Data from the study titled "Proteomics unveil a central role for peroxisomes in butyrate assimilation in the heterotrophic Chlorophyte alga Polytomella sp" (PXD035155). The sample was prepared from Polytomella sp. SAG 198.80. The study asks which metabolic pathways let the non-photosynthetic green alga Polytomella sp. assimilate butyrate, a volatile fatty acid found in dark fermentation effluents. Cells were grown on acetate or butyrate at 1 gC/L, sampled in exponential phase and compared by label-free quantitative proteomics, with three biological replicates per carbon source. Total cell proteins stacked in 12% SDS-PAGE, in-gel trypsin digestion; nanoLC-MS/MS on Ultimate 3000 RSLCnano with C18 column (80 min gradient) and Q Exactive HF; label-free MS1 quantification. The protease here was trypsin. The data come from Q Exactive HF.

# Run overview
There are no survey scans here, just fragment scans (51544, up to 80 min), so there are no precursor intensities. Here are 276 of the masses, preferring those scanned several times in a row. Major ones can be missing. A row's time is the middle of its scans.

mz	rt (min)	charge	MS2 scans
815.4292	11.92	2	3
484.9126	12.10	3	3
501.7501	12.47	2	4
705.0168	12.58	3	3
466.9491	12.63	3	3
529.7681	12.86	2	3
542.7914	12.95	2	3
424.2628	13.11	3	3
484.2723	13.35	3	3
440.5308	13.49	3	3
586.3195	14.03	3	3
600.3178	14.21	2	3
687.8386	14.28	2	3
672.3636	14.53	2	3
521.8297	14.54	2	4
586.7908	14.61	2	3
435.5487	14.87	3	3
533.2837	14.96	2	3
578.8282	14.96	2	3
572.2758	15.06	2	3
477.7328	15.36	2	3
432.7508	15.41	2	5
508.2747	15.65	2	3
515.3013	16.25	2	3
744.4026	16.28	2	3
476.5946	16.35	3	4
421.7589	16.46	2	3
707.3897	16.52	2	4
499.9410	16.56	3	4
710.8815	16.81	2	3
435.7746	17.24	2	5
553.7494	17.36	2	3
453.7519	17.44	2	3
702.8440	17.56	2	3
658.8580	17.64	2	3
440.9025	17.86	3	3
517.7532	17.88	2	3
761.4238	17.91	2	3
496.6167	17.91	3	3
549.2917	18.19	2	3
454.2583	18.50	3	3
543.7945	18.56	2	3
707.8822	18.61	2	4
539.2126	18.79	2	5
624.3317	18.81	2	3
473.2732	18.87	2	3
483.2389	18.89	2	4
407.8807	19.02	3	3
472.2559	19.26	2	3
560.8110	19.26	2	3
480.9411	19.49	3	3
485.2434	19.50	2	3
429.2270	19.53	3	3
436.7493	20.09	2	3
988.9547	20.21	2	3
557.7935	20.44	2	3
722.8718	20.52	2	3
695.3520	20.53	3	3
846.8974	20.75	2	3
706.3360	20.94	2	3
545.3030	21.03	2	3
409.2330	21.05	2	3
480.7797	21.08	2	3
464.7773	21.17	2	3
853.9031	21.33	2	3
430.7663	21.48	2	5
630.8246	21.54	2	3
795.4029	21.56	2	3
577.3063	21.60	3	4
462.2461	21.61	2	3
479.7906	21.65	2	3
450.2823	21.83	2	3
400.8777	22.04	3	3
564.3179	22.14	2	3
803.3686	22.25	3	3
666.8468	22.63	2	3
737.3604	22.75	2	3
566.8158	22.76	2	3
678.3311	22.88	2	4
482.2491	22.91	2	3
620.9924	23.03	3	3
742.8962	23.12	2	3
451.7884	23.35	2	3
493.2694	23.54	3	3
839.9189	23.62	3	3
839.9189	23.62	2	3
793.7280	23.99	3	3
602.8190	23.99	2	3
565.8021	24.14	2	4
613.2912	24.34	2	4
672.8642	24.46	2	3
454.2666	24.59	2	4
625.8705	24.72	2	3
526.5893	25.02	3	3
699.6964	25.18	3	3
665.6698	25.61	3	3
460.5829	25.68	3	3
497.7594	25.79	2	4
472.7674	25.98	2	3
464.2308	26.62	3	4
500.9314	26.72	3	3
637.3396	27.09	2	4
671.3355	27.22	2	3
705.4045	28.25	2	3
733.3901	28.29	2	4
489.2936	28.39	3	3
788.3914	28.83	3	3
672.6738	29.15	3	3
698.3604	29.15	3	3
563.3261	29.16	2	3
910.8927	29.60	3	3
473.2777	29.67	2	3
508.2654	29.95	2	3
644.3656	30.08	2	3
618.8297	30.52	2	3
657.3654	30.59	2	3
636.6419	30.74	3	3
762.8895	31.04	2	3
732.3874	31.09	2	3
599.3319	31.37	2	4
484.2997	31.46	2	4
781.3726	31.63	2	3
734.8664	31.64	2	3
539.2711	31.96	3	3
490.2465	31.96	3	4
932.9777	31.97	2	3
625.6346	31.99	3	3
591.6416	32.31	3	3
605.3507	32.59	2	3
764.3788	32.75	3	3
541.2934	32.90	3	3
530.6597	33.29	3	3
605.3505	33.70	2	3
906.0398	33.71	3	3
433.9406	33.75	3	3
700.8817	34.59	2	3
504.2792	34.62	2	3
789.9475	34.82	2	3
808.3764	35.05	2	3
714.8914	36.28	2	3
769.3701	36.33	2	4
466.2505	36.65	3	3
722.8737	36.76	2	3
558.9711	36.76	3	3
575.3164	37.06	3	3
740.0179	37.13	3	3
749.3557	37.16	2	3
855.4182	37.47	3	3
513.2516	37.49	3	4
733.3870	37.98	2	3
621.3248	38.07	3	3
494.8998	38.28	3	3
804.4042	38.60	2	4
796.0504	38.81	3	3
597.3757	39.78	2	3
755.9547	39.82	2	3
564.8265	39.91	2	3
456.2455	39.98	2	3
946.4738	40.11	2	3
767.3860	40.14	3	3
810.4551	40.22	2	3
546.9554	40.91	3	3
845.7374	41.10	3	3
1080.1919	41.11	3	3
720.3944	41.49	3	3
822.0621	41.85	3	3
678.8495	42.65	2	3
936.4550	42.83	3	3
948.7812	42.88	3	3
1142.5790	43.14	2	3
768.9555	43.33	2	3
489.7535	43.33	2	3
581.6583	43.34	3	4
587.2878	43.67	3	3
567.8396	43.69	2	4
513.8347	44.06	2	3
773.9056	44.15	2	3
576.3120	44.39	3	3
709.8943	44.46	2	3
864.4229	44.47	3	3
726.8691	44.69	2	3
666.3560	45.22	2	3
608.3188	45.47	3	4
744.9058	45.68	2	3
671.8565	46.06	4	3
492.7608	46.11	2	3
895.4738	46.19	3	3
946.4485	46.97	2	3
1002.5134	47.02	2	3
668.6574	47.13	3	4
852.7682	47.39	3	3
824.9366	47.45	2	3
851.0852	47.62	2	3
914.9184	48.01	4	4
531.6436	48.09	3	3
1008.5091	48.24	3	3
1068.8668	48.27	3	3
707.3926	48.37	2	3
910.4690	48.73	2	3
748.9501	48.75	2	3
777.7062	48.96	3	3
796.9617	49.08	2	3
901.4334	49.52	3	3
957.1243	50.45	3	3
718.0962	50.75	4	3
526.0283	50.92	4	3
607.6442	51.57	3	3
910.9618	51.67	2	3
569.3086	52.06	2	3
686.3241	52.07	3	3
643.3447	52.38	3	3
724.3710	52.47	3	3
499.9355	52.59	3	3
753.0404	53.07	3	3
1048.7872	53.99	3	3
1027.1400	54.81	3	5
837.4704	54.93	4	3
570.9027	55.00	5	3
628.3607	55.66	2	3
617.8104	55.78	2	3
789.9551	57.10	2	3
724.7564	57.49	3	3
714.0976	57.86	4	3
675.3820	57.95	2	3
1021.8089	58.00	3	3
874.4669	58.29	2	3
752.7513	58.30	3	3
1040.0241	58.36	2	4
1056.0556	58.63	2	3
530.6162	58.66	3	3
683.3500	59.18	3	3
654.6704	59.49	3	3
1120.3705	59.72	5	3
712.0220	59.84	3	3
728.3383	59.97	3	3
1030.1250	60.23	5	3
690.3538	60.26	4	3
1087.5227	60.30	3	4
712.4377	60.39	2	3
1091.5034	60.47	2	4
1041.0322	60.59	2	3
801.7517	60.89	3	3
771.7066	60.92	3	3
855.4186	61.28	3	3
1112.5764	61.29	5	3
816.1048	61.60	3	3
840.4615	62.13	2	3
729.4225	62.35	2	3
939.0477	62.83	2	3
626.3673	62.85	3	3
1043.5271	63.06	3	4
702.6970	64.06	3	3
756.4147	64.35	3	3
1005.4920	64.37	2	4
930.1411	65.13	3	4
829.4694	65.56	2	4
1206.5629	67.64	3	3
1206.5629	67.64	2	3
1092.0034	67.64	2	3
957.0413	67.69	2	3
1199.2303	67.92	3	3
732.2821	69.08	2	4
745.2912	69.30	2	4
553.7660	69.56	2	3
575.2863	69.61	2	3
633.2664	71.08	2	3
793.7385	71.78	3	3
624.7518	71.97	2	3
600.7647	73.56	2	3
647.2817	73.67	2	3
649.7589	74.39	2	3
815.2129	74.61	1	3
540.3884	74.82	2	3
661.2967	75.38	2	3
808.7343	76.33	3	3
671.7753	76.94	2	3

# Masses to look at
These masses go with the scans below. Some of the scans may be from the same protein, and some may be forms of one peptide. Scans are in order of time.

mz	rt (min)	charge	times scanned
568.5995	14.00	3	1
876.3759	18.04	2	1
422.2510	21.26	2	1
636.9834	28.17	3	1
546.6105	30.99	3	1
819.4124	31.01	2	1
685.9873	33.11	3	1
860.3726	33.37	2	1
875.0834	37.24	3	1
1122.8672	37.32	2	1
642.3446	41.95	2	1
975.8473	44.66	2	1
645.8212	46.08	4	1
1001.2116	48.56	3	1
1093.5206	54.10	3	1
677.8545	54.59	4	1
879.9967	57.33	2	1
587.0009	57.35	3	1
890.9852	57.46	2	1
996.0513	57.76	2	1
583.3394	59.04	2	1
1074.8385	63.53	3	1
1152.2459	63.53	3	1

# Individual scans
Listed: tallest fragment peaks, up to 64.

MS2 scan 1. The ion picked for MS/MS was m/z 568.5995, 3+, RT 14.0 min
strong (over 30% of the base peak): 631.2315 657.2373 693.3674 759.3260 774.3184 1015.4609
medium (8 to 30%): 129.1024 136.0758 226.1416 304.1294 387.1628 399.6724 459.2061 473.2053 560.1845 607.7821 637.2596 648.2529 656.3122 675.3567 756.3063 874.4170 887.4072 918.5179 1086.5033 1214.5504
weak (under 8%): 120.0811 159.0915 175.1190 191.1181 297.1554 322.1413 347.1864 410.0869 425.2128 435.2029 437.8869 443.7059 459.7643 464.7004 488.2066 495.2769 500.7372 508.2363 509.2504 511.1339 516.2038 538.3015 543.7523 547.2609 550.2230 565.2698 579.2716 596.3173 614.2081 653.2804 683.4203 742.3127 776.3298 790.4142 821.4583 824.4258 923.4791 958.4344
Ion assignments: 136.0758 imm. Y | 175.1190 y(1) | 297.1554 internal APGA | 304.1294 b(3)-H2O | 322.1413 b(3) | 425.2128 internal PGAAGA | 435.2029 y(3) | 508.2363 y(9)^2 | 543.7523 y(10)^2 | 547.2609 b(6) | 550.2230 y(4) | 579.2716 y(11)^2 | 607.7821 y(12)^2 | 637.2596 y(5) | 656.3122 y(13)^2 | 756.3063 y(6)-H2O | 774.3184 y(6) | 887.4072 y(7) | 958.4344 y(8) | 1015.4609 y(9) | 1086.5033 y(10) | 1214.5504 y(12)
Matches:
1) GTYAPGAAGAIHSDMER: 99%
Source protein: Obg-like ATPase homolog (PPAR00522_LOCUS8936, A0A7S0UYI7, Polytomella parva)

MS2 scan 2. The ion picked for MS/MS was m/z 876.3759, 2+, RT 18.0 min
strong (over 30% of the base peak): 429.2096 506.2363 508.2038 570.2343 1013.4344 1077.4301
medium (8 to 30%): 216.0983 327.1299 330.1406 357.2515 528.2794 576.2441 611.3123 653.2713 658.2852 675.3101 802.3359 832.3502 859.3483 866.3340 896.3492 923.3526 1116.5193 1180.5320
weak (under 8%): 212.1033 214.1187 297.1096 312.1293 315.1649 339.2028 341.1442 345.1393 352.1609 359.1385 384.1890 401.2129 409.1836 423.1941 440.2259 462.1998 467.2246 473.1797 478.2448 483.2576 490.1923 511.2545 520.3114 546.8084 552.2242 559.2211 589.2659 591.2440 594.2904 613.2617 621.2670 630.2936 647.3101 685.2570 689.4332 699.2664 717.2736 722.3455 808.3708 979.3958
Ion assignments: 212.1033 internal PGG | 216.0983 b(2) | 297.1096 y(2) | 312.1293 b(3)-H2O | 315.1649 internal TNV | 327.1299 internal PGGD | 330.1406 b(3) | 359.1385 internal M(+15.99)PGG | 401.2129 a(4) | 429.2096 b(4) | 490.1923 y(5)-H2O | 508.2038 y(5) | 511.2545 b(5)-NH3 | 528.2794 b(5) | 591.2440 y(6)-CH4SO | 611.3123 b(6)-CH4SO | 658.2852 b(6)-NH3 | 675.3101 b(6) | 802.3359 y(9)-CH4SO | 866.3340 y(9) | 923.3526 y(10) | 1013.4344 y(12)-CH4SO | 1077.4301 y(12)
Matches:
1) NTNVVM(+15.99)PGGPGGM(+15.99)PGGDY: 99%
Source protein: Uncharacterized protein (PPAR00522_LOCUS17685, A0A7S0VJG3, Polytomella parva)

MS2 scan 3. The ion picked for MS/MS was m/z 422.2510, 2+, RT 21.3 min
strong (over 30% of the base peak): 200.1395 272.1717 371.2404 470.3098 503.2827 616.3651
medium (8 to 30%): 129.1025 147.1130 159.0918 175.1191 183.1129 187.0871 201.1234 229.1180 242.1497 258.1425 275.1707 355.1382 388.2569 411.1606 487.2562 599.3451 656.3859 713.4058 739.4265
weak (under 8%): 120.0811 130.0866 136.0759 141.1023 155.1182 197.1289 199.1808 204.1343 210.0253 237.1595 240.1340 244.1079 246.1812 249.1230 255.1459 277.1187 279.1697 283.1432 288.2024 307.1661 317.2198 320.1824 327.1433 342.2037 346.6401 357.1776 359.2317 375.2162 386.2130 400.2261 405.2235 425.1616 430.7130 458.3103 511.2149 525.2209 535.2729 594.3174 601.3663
Ion assignments: -
Matches: unassigned

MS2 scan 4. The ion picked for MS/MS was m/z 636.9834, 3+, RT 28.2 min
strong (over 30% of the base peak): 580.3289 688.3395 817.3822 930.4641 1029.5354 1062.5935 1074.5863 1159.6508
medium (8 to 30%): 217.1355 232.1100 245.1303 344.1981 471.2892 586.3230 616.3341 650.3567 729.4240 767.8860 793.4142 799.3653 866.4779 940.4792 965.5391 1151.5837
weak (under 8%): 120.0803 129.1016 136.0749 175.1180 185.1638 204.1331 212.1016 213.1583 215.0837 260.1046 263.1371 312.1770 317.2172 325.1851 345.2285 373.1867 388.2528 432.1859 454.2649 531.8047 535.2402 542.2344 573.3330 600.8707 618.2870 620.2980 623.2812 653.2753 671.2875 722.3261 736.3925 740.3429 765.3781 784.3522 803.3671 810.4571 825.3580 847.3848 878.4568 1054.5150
Ion assignments: 120.0803 imm. F | 129.1016 y(1)-H2O | 136.0749 imm. Y | 185.1638 a(2) | 204.1331 y(2) | 213.1583 b(2) | 317.2172 y(3) | 388.2528 y(4) | 573.3330 y(6) | 736.3925 y(7) | 740.3429 b(7)-H2O | 793.4142 y(8) | 940.4792 y(9) | 1054.5150 y(10) | 1151.5837 y(11)
Matches:
1) VLDNNTTPNFGYNAAIGK: 90%
Source protein: Uncharacterized protein (PPAR00522_LOCUS17685, A0A7S0VJG3, Polytomella parva)

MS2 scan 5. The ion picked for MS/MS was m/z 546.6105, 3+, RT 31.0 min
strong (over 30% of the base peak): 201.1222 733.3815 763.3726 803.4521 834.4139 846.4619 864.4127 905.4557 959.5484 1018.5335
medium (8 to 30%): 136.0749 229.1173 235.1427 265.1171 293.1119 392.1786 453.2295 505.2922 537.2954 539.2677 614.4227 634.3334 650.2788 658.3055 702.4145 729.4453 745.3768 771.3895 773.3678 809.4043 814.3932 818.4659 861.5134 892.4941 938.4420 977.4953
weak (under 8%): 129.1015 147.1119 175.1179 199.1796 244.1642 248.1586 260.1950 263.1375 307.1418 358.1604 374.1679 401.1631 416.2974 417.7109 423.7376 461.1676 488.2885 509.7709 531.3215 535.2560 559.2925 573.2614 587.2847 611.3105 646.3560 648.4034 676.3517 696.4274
Ion assignments: 129.1015 y(1)-H2O | 136.0749 imm. Y | 147.1119 y(1) | 201.1222 a(2) | 229.1173 b(2) | 235.1427 internal YV-CO | 248.1586 y(2) | 263.1375 internal YV | 265.1171 internal EY-CO | 293.1119 internal EY | 358.1604 b(3) | 374.1679 internal EYV-H2O | 392.1786 internal EYV | 401.1631 internal AAEE | 417.7109 y(7)^2 | 453.2295 y(8)^2 | 505.2922 y(4) | 509.7709 y(9)^2 | 634.3334 y(5) | 745.3768 y(6)-H2O | 763.3726 y(6) | 834.4139 y(7) | 905.4557 y(8) | 1018.5335 y(9)
Matches:
1) DLEYVLAAEEKETK: 99%
Source protein: Obg-like ATPase homolog (PPAR00522_LOCUS8936, A0A7S0UYI7, Polytomella parva)

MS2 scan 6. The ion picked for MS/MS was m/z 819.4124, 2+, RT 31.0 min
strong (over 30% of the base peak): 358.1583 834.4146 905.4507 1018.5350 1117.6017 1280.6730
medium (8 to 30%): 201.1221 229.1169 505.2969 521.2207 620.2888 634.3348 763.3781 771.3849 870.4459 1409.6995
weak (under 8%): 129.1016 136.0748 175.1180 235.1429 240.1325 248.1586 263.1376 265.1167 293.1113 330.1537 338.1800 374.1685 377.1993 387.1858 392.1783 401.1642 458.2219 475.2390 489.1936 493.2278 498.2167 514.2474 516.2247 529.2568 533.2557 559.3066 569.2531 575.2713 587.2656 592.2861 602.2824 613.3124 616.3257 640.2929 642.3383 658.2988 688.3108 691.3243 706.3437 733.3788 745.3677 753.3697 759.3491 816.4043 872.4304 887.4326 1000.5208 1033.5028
The same neutral mass as scan 5, at another charge and at about the same time. Shared peaks include that scan's b(3), y(2), y(4), y(5), y(6), y(7), y(8) and y(9).
Ion assignments: 129.1016 y(1)-H2O | 136.0748 imm. Y | 201.1221 a(2) | 229.1169 b(2) | 235.1429 internal YV-CO | 248.1586 y(2) | 263.1376 internal YV | 265.1167 internal EY-CO | 293.1113 internal EY | 358.1583 b(3) | 374.1685 internal EYV-H2O | 377.1993 y(3) | 387.1858 internal EEK | 392.1783 internal EYV | 401.1642 internal AAEE | 458.2219 internal AEEK | 493.2278 a(4) | 505.2969 y(4) | 516.2247 internal EEKE | 521.2207 b(4) | 559.3066 y(10)^2 | 602.2824 b(5)-H2O | 616.3257 y(5)-H2O | 620.2888 b(5) | 634.3348 y(5) | 733.3788 b(6) | 745.3677 y(6)-H2O | 763.3781 y(6) | 816.4043 y(7)-H2O | 834.4146 y(7) | 887.4326 y(8)-H2O | 905.4507 y(8) | 1000.5208 y(9)-H2O | 1018.5350 y(9) | 1117.6017 y(10) | 1280.6730 y(11) | 1409.6995 y(12)
Matches:
1) DLEYVLAAEEKETK: 99%
Source protein: Obg-like ATPase homolog (PPAR00522_LOCUS8936, A0A7S0UYI7, Polytomella parva)

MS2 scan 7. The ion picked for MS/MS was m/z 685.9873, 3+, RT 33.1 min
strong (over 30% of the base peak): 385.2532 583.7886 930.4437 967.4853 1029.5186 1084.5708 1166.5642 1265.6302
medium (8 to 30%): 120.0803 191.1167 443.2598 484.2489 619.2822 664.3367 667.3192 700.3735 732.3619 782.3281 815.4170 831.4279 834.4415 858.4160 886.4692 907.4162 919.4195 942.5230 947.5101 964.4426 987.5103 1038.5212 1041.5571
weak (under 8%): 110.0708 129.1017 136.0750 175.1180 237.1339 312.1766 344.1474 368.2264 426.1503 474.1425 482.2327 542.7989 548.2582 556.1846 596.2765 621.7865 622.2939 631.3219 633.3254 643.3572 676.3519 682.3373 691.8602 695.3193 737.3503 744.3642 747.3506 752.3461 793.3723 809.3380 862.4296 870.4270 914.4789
Ion assignments: 110.0708 imm. H | 120.0803 imm. F | 175.1180 y(1) | 191.1167 a(2) | 237.1339 internal VH | 368.2264 y(3)-NH3 | 385.2532 y(3) | 474.1425 internal DNDE | 583.7886 y(10)^2 | 633.3254 y(11)^2 | 815.4170 y(7) | 919.4195 y(16)^2 | 930.4437 y(8) | 1029.5186 y(9) | 1166.5642 y(10) | 1265.6302 y(11)
Matches:
1) AFDNDEVVHVDDSIDPIR: 90%
Source protein: Obg-like ATPase homolog (PPAR00522_LOCUS8936, A0A7S0UYI7, Polytomella parva)

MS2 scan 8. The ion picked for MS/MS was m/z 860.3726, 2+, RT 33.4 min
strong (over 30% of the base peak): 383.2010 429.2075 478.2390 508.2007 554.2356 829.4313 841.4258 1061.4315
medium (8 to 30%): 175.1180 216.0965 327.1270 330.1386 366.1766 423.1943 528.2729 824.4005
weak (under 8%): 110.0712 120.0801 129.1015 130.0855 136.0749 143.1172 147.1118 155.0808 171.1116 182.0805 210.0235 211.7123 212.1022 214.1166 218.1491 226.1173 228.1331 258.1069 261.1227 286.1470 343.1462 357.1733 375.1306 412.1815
Against scan 2, the neutral mass is about 32.01 Da lighter. The peaks in common include scan 2's b(2), b(3), b(4), b(5) and y(5).
Ion assignments: 136.0749 imm. Y | 182.0805 y(1) | 212.1022 internal PGG | 216.0965 b(2) | 327.1270 internal PGGD | 330.1386 b(3) | 366.1766 internal PGGPG | 412.1815 b(4)-NH3 | 423.1943 internal PGGPGG | 429.2075 b(4) | 508.2007 y(5) | 528.2729 b(5) | 1061.4315 y(12)
Matches:
1) NTNVVMPGGPGGMPGGDY: 90%
Source protein: Uncharacterized protein (PPAR00522_LOCUS17685, A0A7S0VJG3, Polytomella parva)

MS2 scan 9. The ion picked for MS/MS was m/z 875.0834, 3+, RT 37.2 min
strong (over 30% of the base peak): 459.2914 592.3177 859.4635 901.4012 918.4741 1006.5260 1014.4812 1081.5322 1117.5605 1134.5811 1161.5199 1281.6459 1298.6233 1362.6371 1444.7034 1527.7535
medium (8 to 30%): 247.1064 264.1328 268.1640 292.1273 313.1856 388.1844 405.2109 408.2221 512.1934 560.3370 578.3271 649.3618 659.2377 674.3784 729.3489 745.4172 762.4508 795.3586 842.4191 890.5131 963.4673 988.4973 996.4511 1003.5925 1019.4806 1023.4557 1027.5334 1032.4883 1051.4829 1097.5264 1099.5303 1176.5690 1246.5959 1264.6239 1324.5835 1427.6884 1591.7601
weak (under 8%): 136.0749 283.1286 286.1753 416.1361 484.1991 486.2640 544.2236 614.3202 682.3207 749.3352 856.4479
Ion assignments: 136.0749 imm. Y | 264.1328 a(2) | 292.1273 b(2) | 313.1856 internal PSK | 388.1844 b(3)-NH3 | 405.2109 b(3) | 416.1361 internal QDGD | 459.2914 y(4) | 486.2640 b(4)-H2O | 560.3370 y(5) | 614.3202 b(5)-H2O | 674.3784 y(6) | 729.3489 b(6)-H2O | 745.4172 y(7) | 842.4191 y(8)-NH3 | 859.4635 y(8) | 901.4012 b(8)-H2O | 996.4511 y(17)^2 | 1006.5260 y(9) | 1014.4812 b(9)-H2O | 1032.4883 b(9) | 1051.4829 y(18)-H2O^2 | 1117.5605 y(10)-NH3 | 1134.5811 y(10) | 1161.5199 b(10)-H2O | 1264.6239 y(11)-NH3 | 1281.6459 y(11) | 1324.5835 b(11)-H2O | 1427.6884 y(12)-NH3 | 1444.7034 y(12) | 1527.7535 y(13)-CH4SO | 1591.7601 y(13)
Matches:
1) QYLVQDGDIM(+15.99)YFQFNANTPSKK: 99%
Source protein: Obg-like ATPase homolog (PPAR00522_LOCUS8936, A0A7S0UYI7, Polytomella parva)

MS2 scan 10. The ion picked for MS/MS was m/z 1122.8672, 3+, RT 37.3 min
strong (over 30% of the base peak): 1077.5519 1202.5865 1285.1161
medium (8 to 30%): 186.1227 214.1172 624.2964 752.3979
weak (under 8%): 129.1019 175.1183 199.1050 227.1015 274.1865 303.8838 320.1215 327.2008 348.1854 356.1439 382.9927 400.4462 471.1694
Ion assignments: 129.1019 y(1)-H2O | 186.1227 a(2) | 214.1172 b(2) | 320.1215 internal N(+0.98)GF | 327.2008 b(3) | 348.1854 y(3) | 356.1439 internal PEE | 471.1694 internal PEEN(+0.98) | 624.2964 y(5) | 752.3979 y(6) | 1202.5865 y(10)
Matches:
1) NVLPEEN(+0.98)GFIASSANNYDLLGQQHKFENSK selected as M+2: 20%
2) NVLPEENGFIASSAN(+0.98)NYDLLGQQHKFENSK selected as M+2: 15%
3) NVLPEENGFIASSANN(+0.98)YDLLGQQHKFENSK selected as M+2: 15%
4) something else: 50%
Source protein: Gamma carbonic anhydrase (PPAR00522_LOCUS14646, A0A7S0YK00, Polytomella parva), if the peptide is right

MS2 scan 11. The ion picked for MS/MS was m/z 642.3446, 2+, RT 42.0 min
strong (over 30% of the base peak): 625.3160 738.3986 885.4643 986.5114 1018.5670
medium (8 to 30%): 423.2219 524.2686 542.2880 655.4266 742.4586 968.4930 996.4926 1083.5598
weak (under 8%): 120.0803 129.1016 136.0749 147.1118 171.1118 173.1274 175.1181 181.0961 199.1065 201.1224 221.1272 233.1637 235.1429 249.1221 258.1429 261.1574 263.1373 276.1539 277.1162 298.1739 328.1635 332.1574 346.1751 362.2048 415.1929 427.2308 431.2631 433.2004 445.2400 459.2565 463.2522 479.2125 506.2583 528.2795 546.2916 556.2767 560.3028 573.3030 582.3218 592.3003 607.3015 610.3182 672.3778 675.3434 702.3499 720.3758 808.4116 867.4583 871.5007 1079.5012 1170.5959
Ion assignments: 120.0803 imm. F | 129.1016 y(1)-H2O | 147.1118 y(1) | 171.1118 internal PT-CO | 173.1274 a(2) | 181.0961 internal PT-H2O | 199.1065 internal PT | 201.1224 b(2) | 221.1272 internal TF-CO | 233.1637 internal FL-CO | 249.1221 internal TF | 258.1429 y(2)-H2O | 261.1574 internal FL | 276.1539 y(2) | 277.1162 internal FE | 298.1739 b(3) | 328.1635 internal PTF-H2O | 346.1751 internal PTF | 362.2048 internal TFL | 423.2219 y(3) | 459.2565 internal PTFL | 463.2522 internal TFLT | 479.2125 internal TTFE | 506.2583 y(4)-H2O | 524.2686 y(4) | 528.2795 b(5)-H2O | 542.2880 y(9)^2 | 546.2916 b(5) | 560.3028 internal PTFLT | 607.3015 y(5)-H2O | 625.3160 y(5) | 738.3986 y(6) | 867.4583 y(7)-H2O | 885.4643 y(7) | 986.5114 y(8) | 1083.5598 y(9) | 1170.5959 y(10)
Matches:
1) LSPTFLTTFEK: 99%
Source protein: Obg-like ATPase homolog (PPAR00522_LOCUS8936, A0A7S0UYI7, Polytomella parva)

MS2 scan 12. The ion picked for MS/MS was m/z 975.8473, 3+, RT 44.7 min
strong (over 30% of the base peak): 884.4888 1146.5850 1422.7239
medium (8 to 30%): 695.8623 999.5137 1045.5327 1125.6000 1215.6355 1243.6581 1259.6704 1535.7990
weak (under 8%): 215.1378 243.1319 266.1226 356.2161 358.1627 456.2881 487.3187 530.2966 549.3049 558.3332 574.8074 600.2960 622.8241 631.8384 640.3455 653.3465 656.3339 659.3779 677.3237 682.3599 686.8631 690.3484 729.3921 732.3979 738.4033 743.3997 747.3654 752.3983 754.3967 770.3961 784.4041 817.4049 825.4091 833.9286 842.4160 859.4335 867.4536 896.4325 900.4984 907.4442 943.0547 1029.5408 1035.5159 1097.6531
Ion assignments: 215.1378 a(2) | 243.1319 b(2) | 266.1226 internal HQ | 356.2161 b(3) | 558.3332 y(5) | 600.2960 b(5) | 622.8241 b(11)-H2O^2 | 631.8384 b(11)^2 | 659.3779 y(6) | 686.8631 b(12)-H2O^2 | 695.8623 b(12)^2 | 743.3997 b(13)-H2O^2 | 752.3983 b(13)^2 | 770.3961 y(7)-NH3 | 825.4091 b(7)-NH3 | 833.9286 b(14)^2 | 842.4160 b(7) | 867.4536 y(8)-NH3 | 884.4888 y(8) | 999.5137 y(9) | 1125.6000 b(10) | 1146.5850 y(10) | 1259.6704 y(11) | 1422.7239 y(12) | 1535.7990 y(13)
Matches:
1) ELLEDKNLAVHQLYIFDPQTQLAAR: 99%
Source protein: Gamma carbonic anhydrase (PPAR00522_LOCUS14646, A0A7S0YK00, Polytomella parva)

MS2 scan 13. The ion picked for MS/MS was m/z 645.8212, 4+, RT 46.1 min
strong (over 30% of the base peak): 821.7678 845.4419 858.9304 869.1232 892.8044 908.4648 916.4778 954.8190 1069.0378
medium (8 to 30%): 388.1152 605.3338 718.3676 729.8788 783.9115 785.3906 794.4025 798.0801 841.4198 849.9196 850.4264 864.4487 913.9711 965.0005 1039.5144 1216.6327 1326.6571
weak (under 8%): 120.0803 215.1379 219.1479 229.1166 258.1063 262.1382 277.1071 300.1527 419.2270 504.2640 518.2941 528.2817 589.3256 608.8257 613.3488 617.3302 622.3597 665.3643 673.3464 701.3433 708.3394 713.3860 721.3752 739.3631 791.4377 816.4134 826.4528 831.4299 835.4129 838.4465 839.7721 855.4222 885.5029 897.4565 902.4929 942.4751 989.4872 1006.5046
Ion assignments: 120.0803 imm. F | 219.1479 a(2) | 262.1382 y(2) | 504.2640 y(4) | 608.8257 y(10)^2 | 665.3643 y(11)^2 | 701.3433 b(6)-CH4SO | 721.3752 y(12)-NH3^2 | 729.8788 y(12)^2 | 785.3906 y(13)-H2O^2 | 794.4025 y(13)^2 | 849.9196 y(14)-H2O^2 | 850.4264 y(14)-NH3^2 | 858.9304 y(14)^2 | 902.4929 y(7) | 908.4648 y(15)^2 | 965.0005 y(16)^2 | 1216.6327 y(10)
Matches:
1) VFEEM(+15.99)LVEEEIAKDRELLEDK: 90%
Source protein: Gamma carbonic anhydrase (PPAR00522_LOCUS14646, A0A7S0YK00, Polytomella parva)

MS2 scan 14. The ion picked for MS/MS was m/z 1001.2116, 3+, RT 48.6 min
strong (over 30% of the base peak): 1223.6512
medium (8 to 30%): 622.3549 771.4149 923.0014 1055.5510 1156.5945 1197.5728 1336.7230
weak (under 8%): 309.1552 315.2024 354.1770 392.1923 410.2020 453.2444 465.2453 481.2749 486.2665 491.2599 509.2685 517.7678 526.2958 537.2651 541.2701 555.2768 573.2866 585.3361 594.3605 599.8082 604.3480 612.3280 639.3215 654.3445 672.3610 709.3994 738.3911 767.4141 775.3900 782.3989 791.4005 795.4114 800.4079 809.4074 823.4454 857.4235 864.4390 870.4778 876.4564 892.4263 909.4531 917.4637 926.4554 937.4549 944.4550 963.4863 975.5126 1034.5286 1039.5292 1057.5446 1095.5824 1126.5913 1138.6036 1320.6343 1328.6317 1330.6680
Ion assignments: 309.1552 internal PPN | 315.2024 y(3) | 354.1770 internal PAGQ | 410.2020 internal PPNT | 453.2444 internal PAGQV | 486.2665 y(5) | 491.2599 y(9)-NH3^2 | 509.2685 internal PPNTV | 555.2768 b(6)-H2O | 573.2866 b(6) | 585.3361 y(6) | 612.3280 y(12)^2 | 622.3549 internal PPNTVI | 639.3215 internal PAGQVW | 654.3445 b(7)-H2O | 672.3610 b(7) | 771.4149 y(7) | 782.3989 b(9)-H2O | 800.4079 b(9) | 857.4235 b(10) | 870.4778 y(8) | 923.0014 y(18)^2 | 926.4554 b(11)-H2O | 944.4550 b(11) | 1039.5292 b(12)-H2O | 1055.5510 y(10) | 1057.5446 b(12) | 1126.5913 y(11) | 1138.6036 b(13)-H2O | 1223.6512 y(12) | 1336.7230 y(13)
Matches:
1) VESGSIVGAGSIVPPNTVIPAGQVWVGNPAK selected as M+1: 99%
Source protein: Gamma carbonic anhydrase (PPAR00522_LOCUS14646, A0A7S0YK00, Polytomella parva)

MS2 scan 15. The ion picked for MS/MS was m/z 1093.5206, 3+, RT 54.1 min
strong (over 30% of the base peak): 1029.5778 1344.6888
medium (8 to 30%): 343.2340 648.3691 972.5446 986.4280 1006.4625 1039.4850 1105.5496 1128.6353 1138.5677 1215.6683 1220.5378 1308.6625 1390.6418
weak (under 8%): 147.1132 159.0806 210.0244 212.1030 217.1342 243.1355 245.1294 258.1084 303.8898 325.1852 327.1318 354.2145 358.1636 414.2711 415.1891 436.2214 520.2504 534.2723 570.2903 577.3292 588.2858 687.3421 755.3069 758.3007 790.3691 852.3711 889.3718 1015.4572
Ion assignments: 147.1132 y(1) | 212.1030 internal PN | 243.1355 internal EL | 245.1294 internal LM | 258.1084 internal QE | 325.1852 internal PNL | 327.1318 b(4)-NH3 | 343.2340 y(3) | 358.1636 internal DEL | 414.2711 y(4) | 577.3292 y(5) | 648.3691 y(6) | 889.3718 b(9) | 972.5446 y(9) | 1029.5778 y(10) | 1128.6353 y(11) | 1215.6683 y(12) | 1390.6418 b(14)
Matches:
1) SAGQGMDELGSLMLGNGGMQESVGPNLAYAPVK: 90%
Source protein: Gamma carbonic anhydrase (PPAR00522_LOCUS14646, A0A7S0YK00, Polytomella parva)

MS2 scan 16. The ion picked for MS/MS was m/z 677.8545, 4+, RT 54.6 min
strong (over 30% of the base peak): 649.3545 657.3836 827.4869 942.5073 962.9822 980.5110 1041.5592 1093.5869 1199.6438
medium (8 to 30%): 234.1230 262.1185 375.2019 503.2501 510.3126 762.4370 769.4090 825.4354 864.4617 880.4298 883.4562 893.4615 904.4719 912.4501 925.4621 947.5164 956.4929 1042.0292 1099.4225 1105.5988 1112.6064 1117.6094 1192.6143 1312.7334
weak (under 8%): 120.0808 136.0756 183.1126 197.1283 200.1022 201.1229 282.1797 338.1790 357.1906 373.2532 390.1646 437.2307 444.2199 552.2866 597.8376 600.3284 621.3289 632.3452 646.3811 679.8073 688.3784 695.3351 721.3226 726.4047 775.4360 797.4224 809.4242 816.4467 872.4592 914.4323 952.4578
Ion assignments: 120.0808 imm. F | 200.1022 b(3) | 338.1790 internal LSH | 373.2532 y(3) | 375.2019 internal NFL | 510.3126 y(4) | 600.3284 y(11)^2 | 657.3836 y(5) | 816.4467 y(15)-H2O^2 | 827.4869 y(7) | 942.5073 y(8) | 947.5164 y(17)-NH3^2 | 1041.5592 y(19)^2 | 1112.6064 y(10) | 1117.6094 y(21)-H2O^2 | 1199.6438 y(11) | 1312.7334 y(12)
Matches:
1) GAAEGAGLGNNFLSHISAVDGIFHVVR: 90%
Source protein: Obg-like ATPase homolog (PPAR00522_LOCUS8936, A0A7S0UYI7, Polytomella parva)

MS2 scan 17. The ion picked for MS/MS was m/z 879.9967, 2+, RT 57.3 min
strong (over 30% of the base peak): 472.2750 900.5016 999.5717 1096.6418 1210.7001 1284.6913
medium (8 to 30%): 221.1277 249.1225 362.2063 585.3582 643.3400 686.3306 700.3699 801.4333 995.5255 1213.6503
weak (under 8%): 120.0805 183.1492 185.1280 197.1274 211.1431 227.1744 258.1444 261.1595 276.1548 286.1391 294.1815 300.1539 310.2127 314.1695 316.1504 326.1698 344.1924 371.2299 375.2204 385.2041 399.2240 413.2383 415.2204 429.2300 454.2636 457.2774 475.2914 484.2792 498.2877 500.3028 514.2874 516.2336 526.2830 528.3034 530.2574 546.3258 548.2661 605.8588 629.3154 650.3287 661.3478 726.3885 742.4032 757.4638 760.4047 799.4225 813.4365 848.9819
Ion assignments: 120.0805 imm. F | 183.1492 internal IP-CO | 185.1280 internal LA | 197.1274 internal PV | 211.1431 internal IP | 221.1277 a(2) | 227.1744 internal LL | 249.1225 b(2) | 258.1444 y(2)-H2O | 261.1595 internal FL | 276.1548 y(2) | 286.1391 internal ADV | 300.1539 internal LAD | 310.2127 internal IPV | 314.1695 internal DVV | 316.1504 internal VTD | 326.1698 internal DIP | 344.1924 b(3)-H2O | 362.2063 b(3) | 375.2204 y(3) | 385.2041 internal ADVV | 399.2240 internal LADV | 413.2383 internal LLAD | 415.2204 internal VVTD | 429.2300 internal VTDI | 454.2636 y(4)-H2O | 457.2774 b(4)-H2O | 472.2750 y(4) | 475.2914 b(4) | 546.3258 b(5) | 585.3582 y(5) | 643.3400 b(6)-H2O | 661.3478 b(6) | 742.4032 b(7)-H2O | 801.4333 y(7) | 900.5016 y(8) | 999.5717 y(9) | 1284.6913 y(12)
Matches:
1) TFLLADVVVTDIPVEK: 99%
Source protein: Uncharacterized protein (PPAR00522_LOCUS17685, A0A7S0VJG3, Polytomella parva)

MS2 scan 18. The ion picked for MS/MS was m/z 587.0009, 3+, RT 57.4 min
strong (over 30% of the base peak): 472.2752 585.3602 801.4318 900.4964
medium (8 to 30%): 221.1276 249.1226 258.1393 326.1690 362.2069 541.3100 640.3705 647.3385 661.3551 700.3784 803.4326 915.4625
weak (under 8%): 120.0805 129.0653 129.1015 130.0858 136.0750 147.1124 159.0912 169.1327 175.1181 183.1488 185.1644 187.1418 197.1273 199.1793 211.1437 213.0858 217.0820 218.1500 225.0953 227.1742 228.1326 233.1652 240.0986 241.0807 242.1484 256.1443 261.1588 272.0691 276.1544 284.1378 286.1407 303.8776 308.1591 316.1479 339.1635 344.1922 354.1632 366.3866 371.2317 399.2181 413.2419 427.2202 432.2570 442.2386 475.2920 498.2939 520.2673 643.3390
The same neutral mass as scan 17, at another charge and at about the same time. Shared peaks include scan 17's b(3), b(4), b(6), y(2), y(4), y(5), y(7) and y(8).
Ion assignments: 120.0805 imm. F | 129.1015 y(1)-H2O | 130.0858 y(1)-NH3 | 147.1124 y(1) | 169.1327 internal PV-CO | 183.1488 internal IP-CO | 197.1273 internal PV | 199.1793 internal LL-CO | 211.1437 internal IP | 217.0820 internal TD | 221.1276 a(2) | 227.1742 internal LL | 233.1652 internal FL-CO | 249.1226 b(2) | 261.1588 internal FL | 276.1544 y(2) | 286.1407 internal ADV | 316.1479 internal VTD | 326.1690 internal DIP | 344.1922 b(3)-H2O | 362.2069 b(3) | 427.2202 internal TDIP | 442.2386 y(8)-NH3^2 | 472.2752 y(4) | 475.2920 b(4) | 541.3100 y(10)-NH3^2 | 585.3602 y(5) | 643.3390 b(6)-H2O | 661.3551 b(6) | 700.3784 y(6) | 801.4318 y(7) | 900.4964 y(8)
Matches:
1) TFLLADVVVTDIPVEK: 99%
Source protein: Uncharacterized protein (PPAR00522_LOCUS17685, A0A7S0VJG3, Polytomella parva)

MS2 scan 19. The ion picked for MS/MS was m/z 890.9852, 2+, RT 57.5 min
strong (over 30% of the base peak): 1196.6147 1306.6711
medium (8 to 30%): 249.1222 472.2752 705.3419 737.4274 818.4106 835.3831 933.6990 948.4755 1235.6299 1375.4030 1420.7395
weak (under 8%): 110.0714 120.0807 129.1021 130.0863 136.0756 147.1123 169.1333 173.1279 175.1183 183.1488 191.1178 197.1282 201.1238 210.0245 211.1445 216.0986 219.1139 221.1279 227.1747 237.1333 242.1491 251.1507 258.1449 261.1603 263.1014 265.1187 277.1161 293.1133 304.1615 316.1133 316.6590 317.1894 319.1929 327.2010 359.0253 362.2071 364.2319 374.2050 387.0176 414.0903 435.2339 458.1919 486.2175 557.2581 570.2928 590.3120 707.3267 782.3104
Ion assignments: 120.0807 imm. F | 129.1021 y(1)-H2O | 130.0863 y(1)-NH3 | 147.1123 y(1) | 169.1333 internal PV-CO | 173.1279 internal VT-CO | 183.1488 internal IP-CO | 197.1282 internal PV | 201.1238 internal VT | 211.1445 internal IP | 221.1279 a(2) | 227.1747 internal LL | 249.1222 b(2) | 258.1449 y(2)-H2O | 261.1603 internal FL | 362.2071 b(3) | 472.2752 y(4) | 1196.6147 b(11) | 1306.6711 y(12)
Matches:
1) TFLLADVVVTDIPVEK with a sodium ion in place of a proton (+21.982 Da) (unlocalised): 40%
2) something else: 60%
Source protein: Uncharacterized protein (PPAR00522_LOCUS17685, A0A7S0VJG3, Polytomella parva), if the peptide is right

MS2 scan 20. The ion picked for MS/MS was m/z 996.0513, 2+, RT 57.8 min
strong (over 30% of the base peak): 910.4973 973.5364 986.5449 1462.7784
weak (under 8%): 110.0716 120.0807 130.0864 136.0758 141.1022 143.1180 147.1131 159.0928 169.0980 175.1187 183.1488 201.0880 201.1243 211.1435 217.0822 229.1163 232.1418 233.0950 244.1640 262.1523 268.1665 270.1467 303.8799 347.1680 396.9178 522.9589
Ion assignments: -
Matches: no confident match

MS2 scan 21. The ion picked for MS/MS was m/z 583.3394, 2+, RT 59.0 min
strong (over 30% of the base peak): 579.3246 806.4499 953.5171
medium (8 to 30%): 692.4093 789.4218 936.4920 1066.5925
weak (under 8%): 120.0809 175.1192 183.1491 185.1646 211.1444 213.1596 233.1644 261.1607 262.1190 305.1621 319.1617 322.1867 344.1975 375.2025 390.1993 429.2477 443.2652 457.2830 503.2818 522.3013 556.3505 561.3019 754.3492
Ion assignments: 120.0809 imm. F | 175.1192 y(1) | 185.1646 a(2) | 213.1596 b(2) | 233.1644 internal LF-CO | 261.1607 internal LF | 262.1190 internal FN | 305.1621 y(2)-NH3 | 322.1867 y(2) | 375.2025 internal LFN | 522.3013 y(4) | 579.3246 y(5) | 692.4093 y(6) | 789.4218 y(7)-NH3 | 806.4499 y(7) | 936.4920 y(8)-NH3 | 953.5171 y(8) | 1066.5925 y(9)
Matches:
1) VLFNLGSLFR: 99%
Source protein: Gamma carbonic anhydrase (PPAR00522_LOCUS14646, A0A7S0YK00, Polytomella parva)

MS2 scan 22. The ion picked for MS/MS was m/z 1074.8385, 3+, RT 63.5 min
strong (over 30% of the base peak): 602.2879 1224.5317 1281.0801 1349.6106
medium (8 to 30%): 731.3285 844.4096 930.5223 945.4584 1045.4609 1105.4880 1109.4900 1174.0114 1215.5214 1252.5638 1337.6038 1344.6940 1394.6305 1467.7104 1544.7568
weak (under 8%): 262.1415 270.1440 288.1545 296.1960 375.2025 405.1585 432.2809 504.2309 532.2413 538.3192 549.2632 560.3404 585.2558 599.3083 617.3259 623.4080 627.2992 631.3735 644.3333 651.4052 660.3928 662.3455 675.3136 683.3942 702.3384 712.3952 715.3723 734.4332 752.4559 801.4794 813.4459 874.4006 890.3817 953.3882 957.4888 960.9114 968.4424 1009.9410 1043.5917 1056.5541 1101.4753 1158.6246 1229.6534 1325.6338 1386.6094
Ion assignments: 270.1440 b(3)-H2O | 288.1545 b(3) | 375.2025 internal LFN | 405.1585 internal PFC(+57.02) | 532.2413 b(5)-NH3 | 549.2632 b(5) | 585.2558 y(5)-NH3 | 602.2879 y(5) | 644.3333 b(6)-H2O | 662.3455 b(6) | 675.3136 y(11)^2 | 731.3285 y(6) | 844.4096 y(7) | 945.4584 y(8) | 1009.9410 y(17)^2 | 1045.4609 y(18)^2 | 1105.4880 y(9) | 1109.4900 y(19)^2 | 1174.0114 y(20)^2 | 1215.5214 y(21)-H2O^2 | 1224.5317 y(21)^2 | 1252.5638 y(10) | 1281.0801 y(22)^2 | 1337.6038 y(23)^2 | 1349.6106 y(11) | 1394.6305 y(24)^2
Matches:
1) SSLFNLLTEQAVAAENYPFC(+57.02)TIEPNESR with a sodium ion in place of a proton (+21.982 Da) (unlocalised): 90%
Source protein: Obg-like ATPase homolog (PPAR00522_LOCUS8936, A0A7S0UYI7, Polytomella parva)

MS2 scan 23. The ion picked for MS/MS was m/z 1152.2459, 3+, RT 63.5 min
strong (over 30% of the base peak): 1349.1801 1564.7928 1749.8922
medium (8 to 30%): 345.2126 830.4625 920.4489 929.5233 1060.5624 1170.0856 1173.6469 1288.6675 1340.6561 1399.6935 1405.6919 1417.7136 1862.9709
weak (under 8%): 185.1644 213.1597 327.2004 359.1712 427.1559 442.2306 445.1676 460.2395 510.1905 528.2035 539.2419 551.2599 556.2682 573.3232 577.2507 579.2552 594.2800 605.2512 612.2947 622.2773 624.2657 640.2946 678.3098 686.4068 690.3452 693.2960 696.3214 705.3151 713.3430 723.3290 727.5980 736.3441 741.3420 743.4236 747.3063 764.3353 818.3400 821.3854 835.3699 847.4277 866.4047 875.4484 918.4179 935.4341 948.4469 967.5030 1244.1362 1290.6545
Relative to scan 4, the neutral mass is about 1545.79 Da heavier. The peaks in common include scan 4's b(2). Moved by the same mass: that scan's y(2) to 1749.8922 (y(16) here), y(3) to 1862.9709 (y(17) here).
Ion assignments: 185.1644 a(2) | 213.1597 b(2) | 327.2004 y(3)-H2O | 345.2126 y(3) | 359.1712 internal PNF | 442.2306 b(4) | 445.1676 internal DNNT | 460.2395 y(4) | 539.2419 b(5)-NH3 | 556.2682 b(5) | 573.3232 y(5) | 579.2552 internal PNFGY | 640.2946 b(6)-NH3 | 686.4068 y(6) | 693.2960 internal PNFGYN | 741.3420 b(7)-NH3 | 743.4236 y(7) | 830.4625 y(8) | 875.4484 y(16)^2 | 929.5233 y(9) | 967.5030 y(18)^2 | 1060.5624 y(10) | 1170.0856 y(22)^2 | 1173.6469 y(11) | 1288.6675 y(12) | 1340.6561 y(25)-NH3^2 | 1349.1801 y(25)^2 | 1399.6935 y(26)^2 | 1417.7136 y(13) | 1564.7928 y(14) | 1749.8922 y(16) | 1862.9709 y(17)
Matches:
1) VLDNNTTPNFGYNAAIGKFEDLMVSGIIDPTK: 99%
Source protein: Uncharacterized protein (PPAR00522_LOCUS17685, A0A7S0VJG3, Polytomella parva)

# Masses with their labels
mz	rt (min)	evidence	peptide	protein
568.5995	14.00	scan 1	GTYAPGAAGAIHSDMER	Obg-like ATPase homolog (A0A7S0UYI7)
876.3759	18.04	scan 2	NTNVVM(+15.99)PGGPGGM(+15.99)PGGDY	Uncharacterized protein (A0A7S0VJG3)
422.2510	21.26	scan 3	no label	-
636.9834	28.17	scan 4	VLDNNTTPNFGYNAAIGK	Uncharacterized protein (A0A7S0VJG3)
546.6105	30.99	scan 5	DLEYVLAAEEKETK	Obg-like ATPase homolog (A0A7S0UYI7)
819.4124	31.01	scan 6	DLEYVLAAEEKETK	Obg-like ATPase homolog (A0A7S0UYI7)
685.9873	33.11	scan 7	AFDNDEVVHVDDSIDPIR	Obg-like ATPase homolog (A0A7S0UYI7)
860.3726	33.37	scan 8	NTNVVMPGGPGGMPGGDY	Uncharacterized protein (A0A7S0VJG3)
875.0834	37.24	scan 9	QYLVQDGDIM(+15.99)YFQFNANTPSKK	Obg-like ATPase homolog (A0A7S0UYI7)
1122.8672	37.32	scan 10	NVLPEEN(+0.98)GFIASSANNYDLLGQQHKFENSK selected as M+2 (only a guess)	Gamma carbonic anhydrase (A0A7S0YK00), if the peptide is right
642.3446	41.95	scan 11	LSPTFLTTFEK	Obg-like ATPase homolog (A0A7S0UYI7)
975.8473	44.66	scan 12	ELLEDKNLAVHQLYIFDPQTQLAAR	Gamma carbonic anhydrase (A0A7S0YK00)
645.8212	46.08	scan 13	VFEEM(+15.99)LVEEEIAKDRELLEDK	Gamma carbonic anhydrase (A0A7S0YK00)
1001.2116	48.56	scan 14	VESGSIVGAGSIVPPNTVIPAGQVWVGNPAK selected as M+1	Gamma carbonic anhydrase (A0A7S0YK00)
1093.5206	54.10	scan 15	SAGQGMDELGSLMLGNGGMQESVGPNLAYAPVK	Gamma carbonic anhydrase (A0A7S0YK00)
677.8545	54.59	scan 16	GAAEGAGLGNNFLSHISAVDGIFHVVR	Obg-like ATPase homolog (A0A7S0UYI7)
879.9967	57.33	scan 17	TFLLADVVVTDIPVEK	Uncharacterized protein (A0A7S0VJG3)
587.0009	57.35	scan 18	TFLLADVVVTDIPVEK	Uncharacterized protein (A0A7S0VJG3)
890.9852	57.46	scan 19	TFLLADVVVTDIPVEK with a sodium ion in place of a proton (+21.982 Da) (unlocalised) (only a guess)	Uncharacterized protein (A0A7S0VJG3), if the peptide is right
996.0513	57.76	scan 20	no label	-
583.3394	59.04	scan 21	VLFNLGSLFR	Gamma carbonic anhydrase (A0A7S0YK00)
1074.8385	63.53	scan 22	SSLFNLLTEQAVAAENYPFC(+57.02)TIEPNESR plus a sodium ion in place of a proton (+21.982 Da), site not determined	Obg-like ATPase homolog (A0A7S0UYI7)
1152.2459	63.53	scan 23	VLDNNTTPNFGYNAAIGKFEDLMVSGIIDPTK	Uncharacterized protein (A0A7S0VJG3)

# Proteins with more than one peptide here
- Scans 1, 5, 6, 7, 9, 11, 16 and 22: 7 peptides of Obg-like ATPase homolog (PPAR00522_LOCUS8936, A0A7S0UYI7, Polytomella parva). These scans cover residues 38-65, 101-145, 158-171, 181-191, 328-344 and 381-402 of its 402 residues.
- Scans 2, 4, 8, 17, 18 and 23: 4 peptides of Uncharacterized protein (PPAR00522_LOCUS17685, A0A7S0VJG3, Polytomella parva). These scans cover residues 506-537 and 552-585 of its 585 residues. Scan 19 may belong here too.
- Scans 12, 13, 14, 15 and 21: 5 peptides of Gamma carbonic anhydrase (PPAR00522_LOCUS14646, A0A7S0YK00, Polytomella parva). These scans cover residues 27-69, 204-234 and 268-307 of its 310 residues. Scan 10 may belong here too.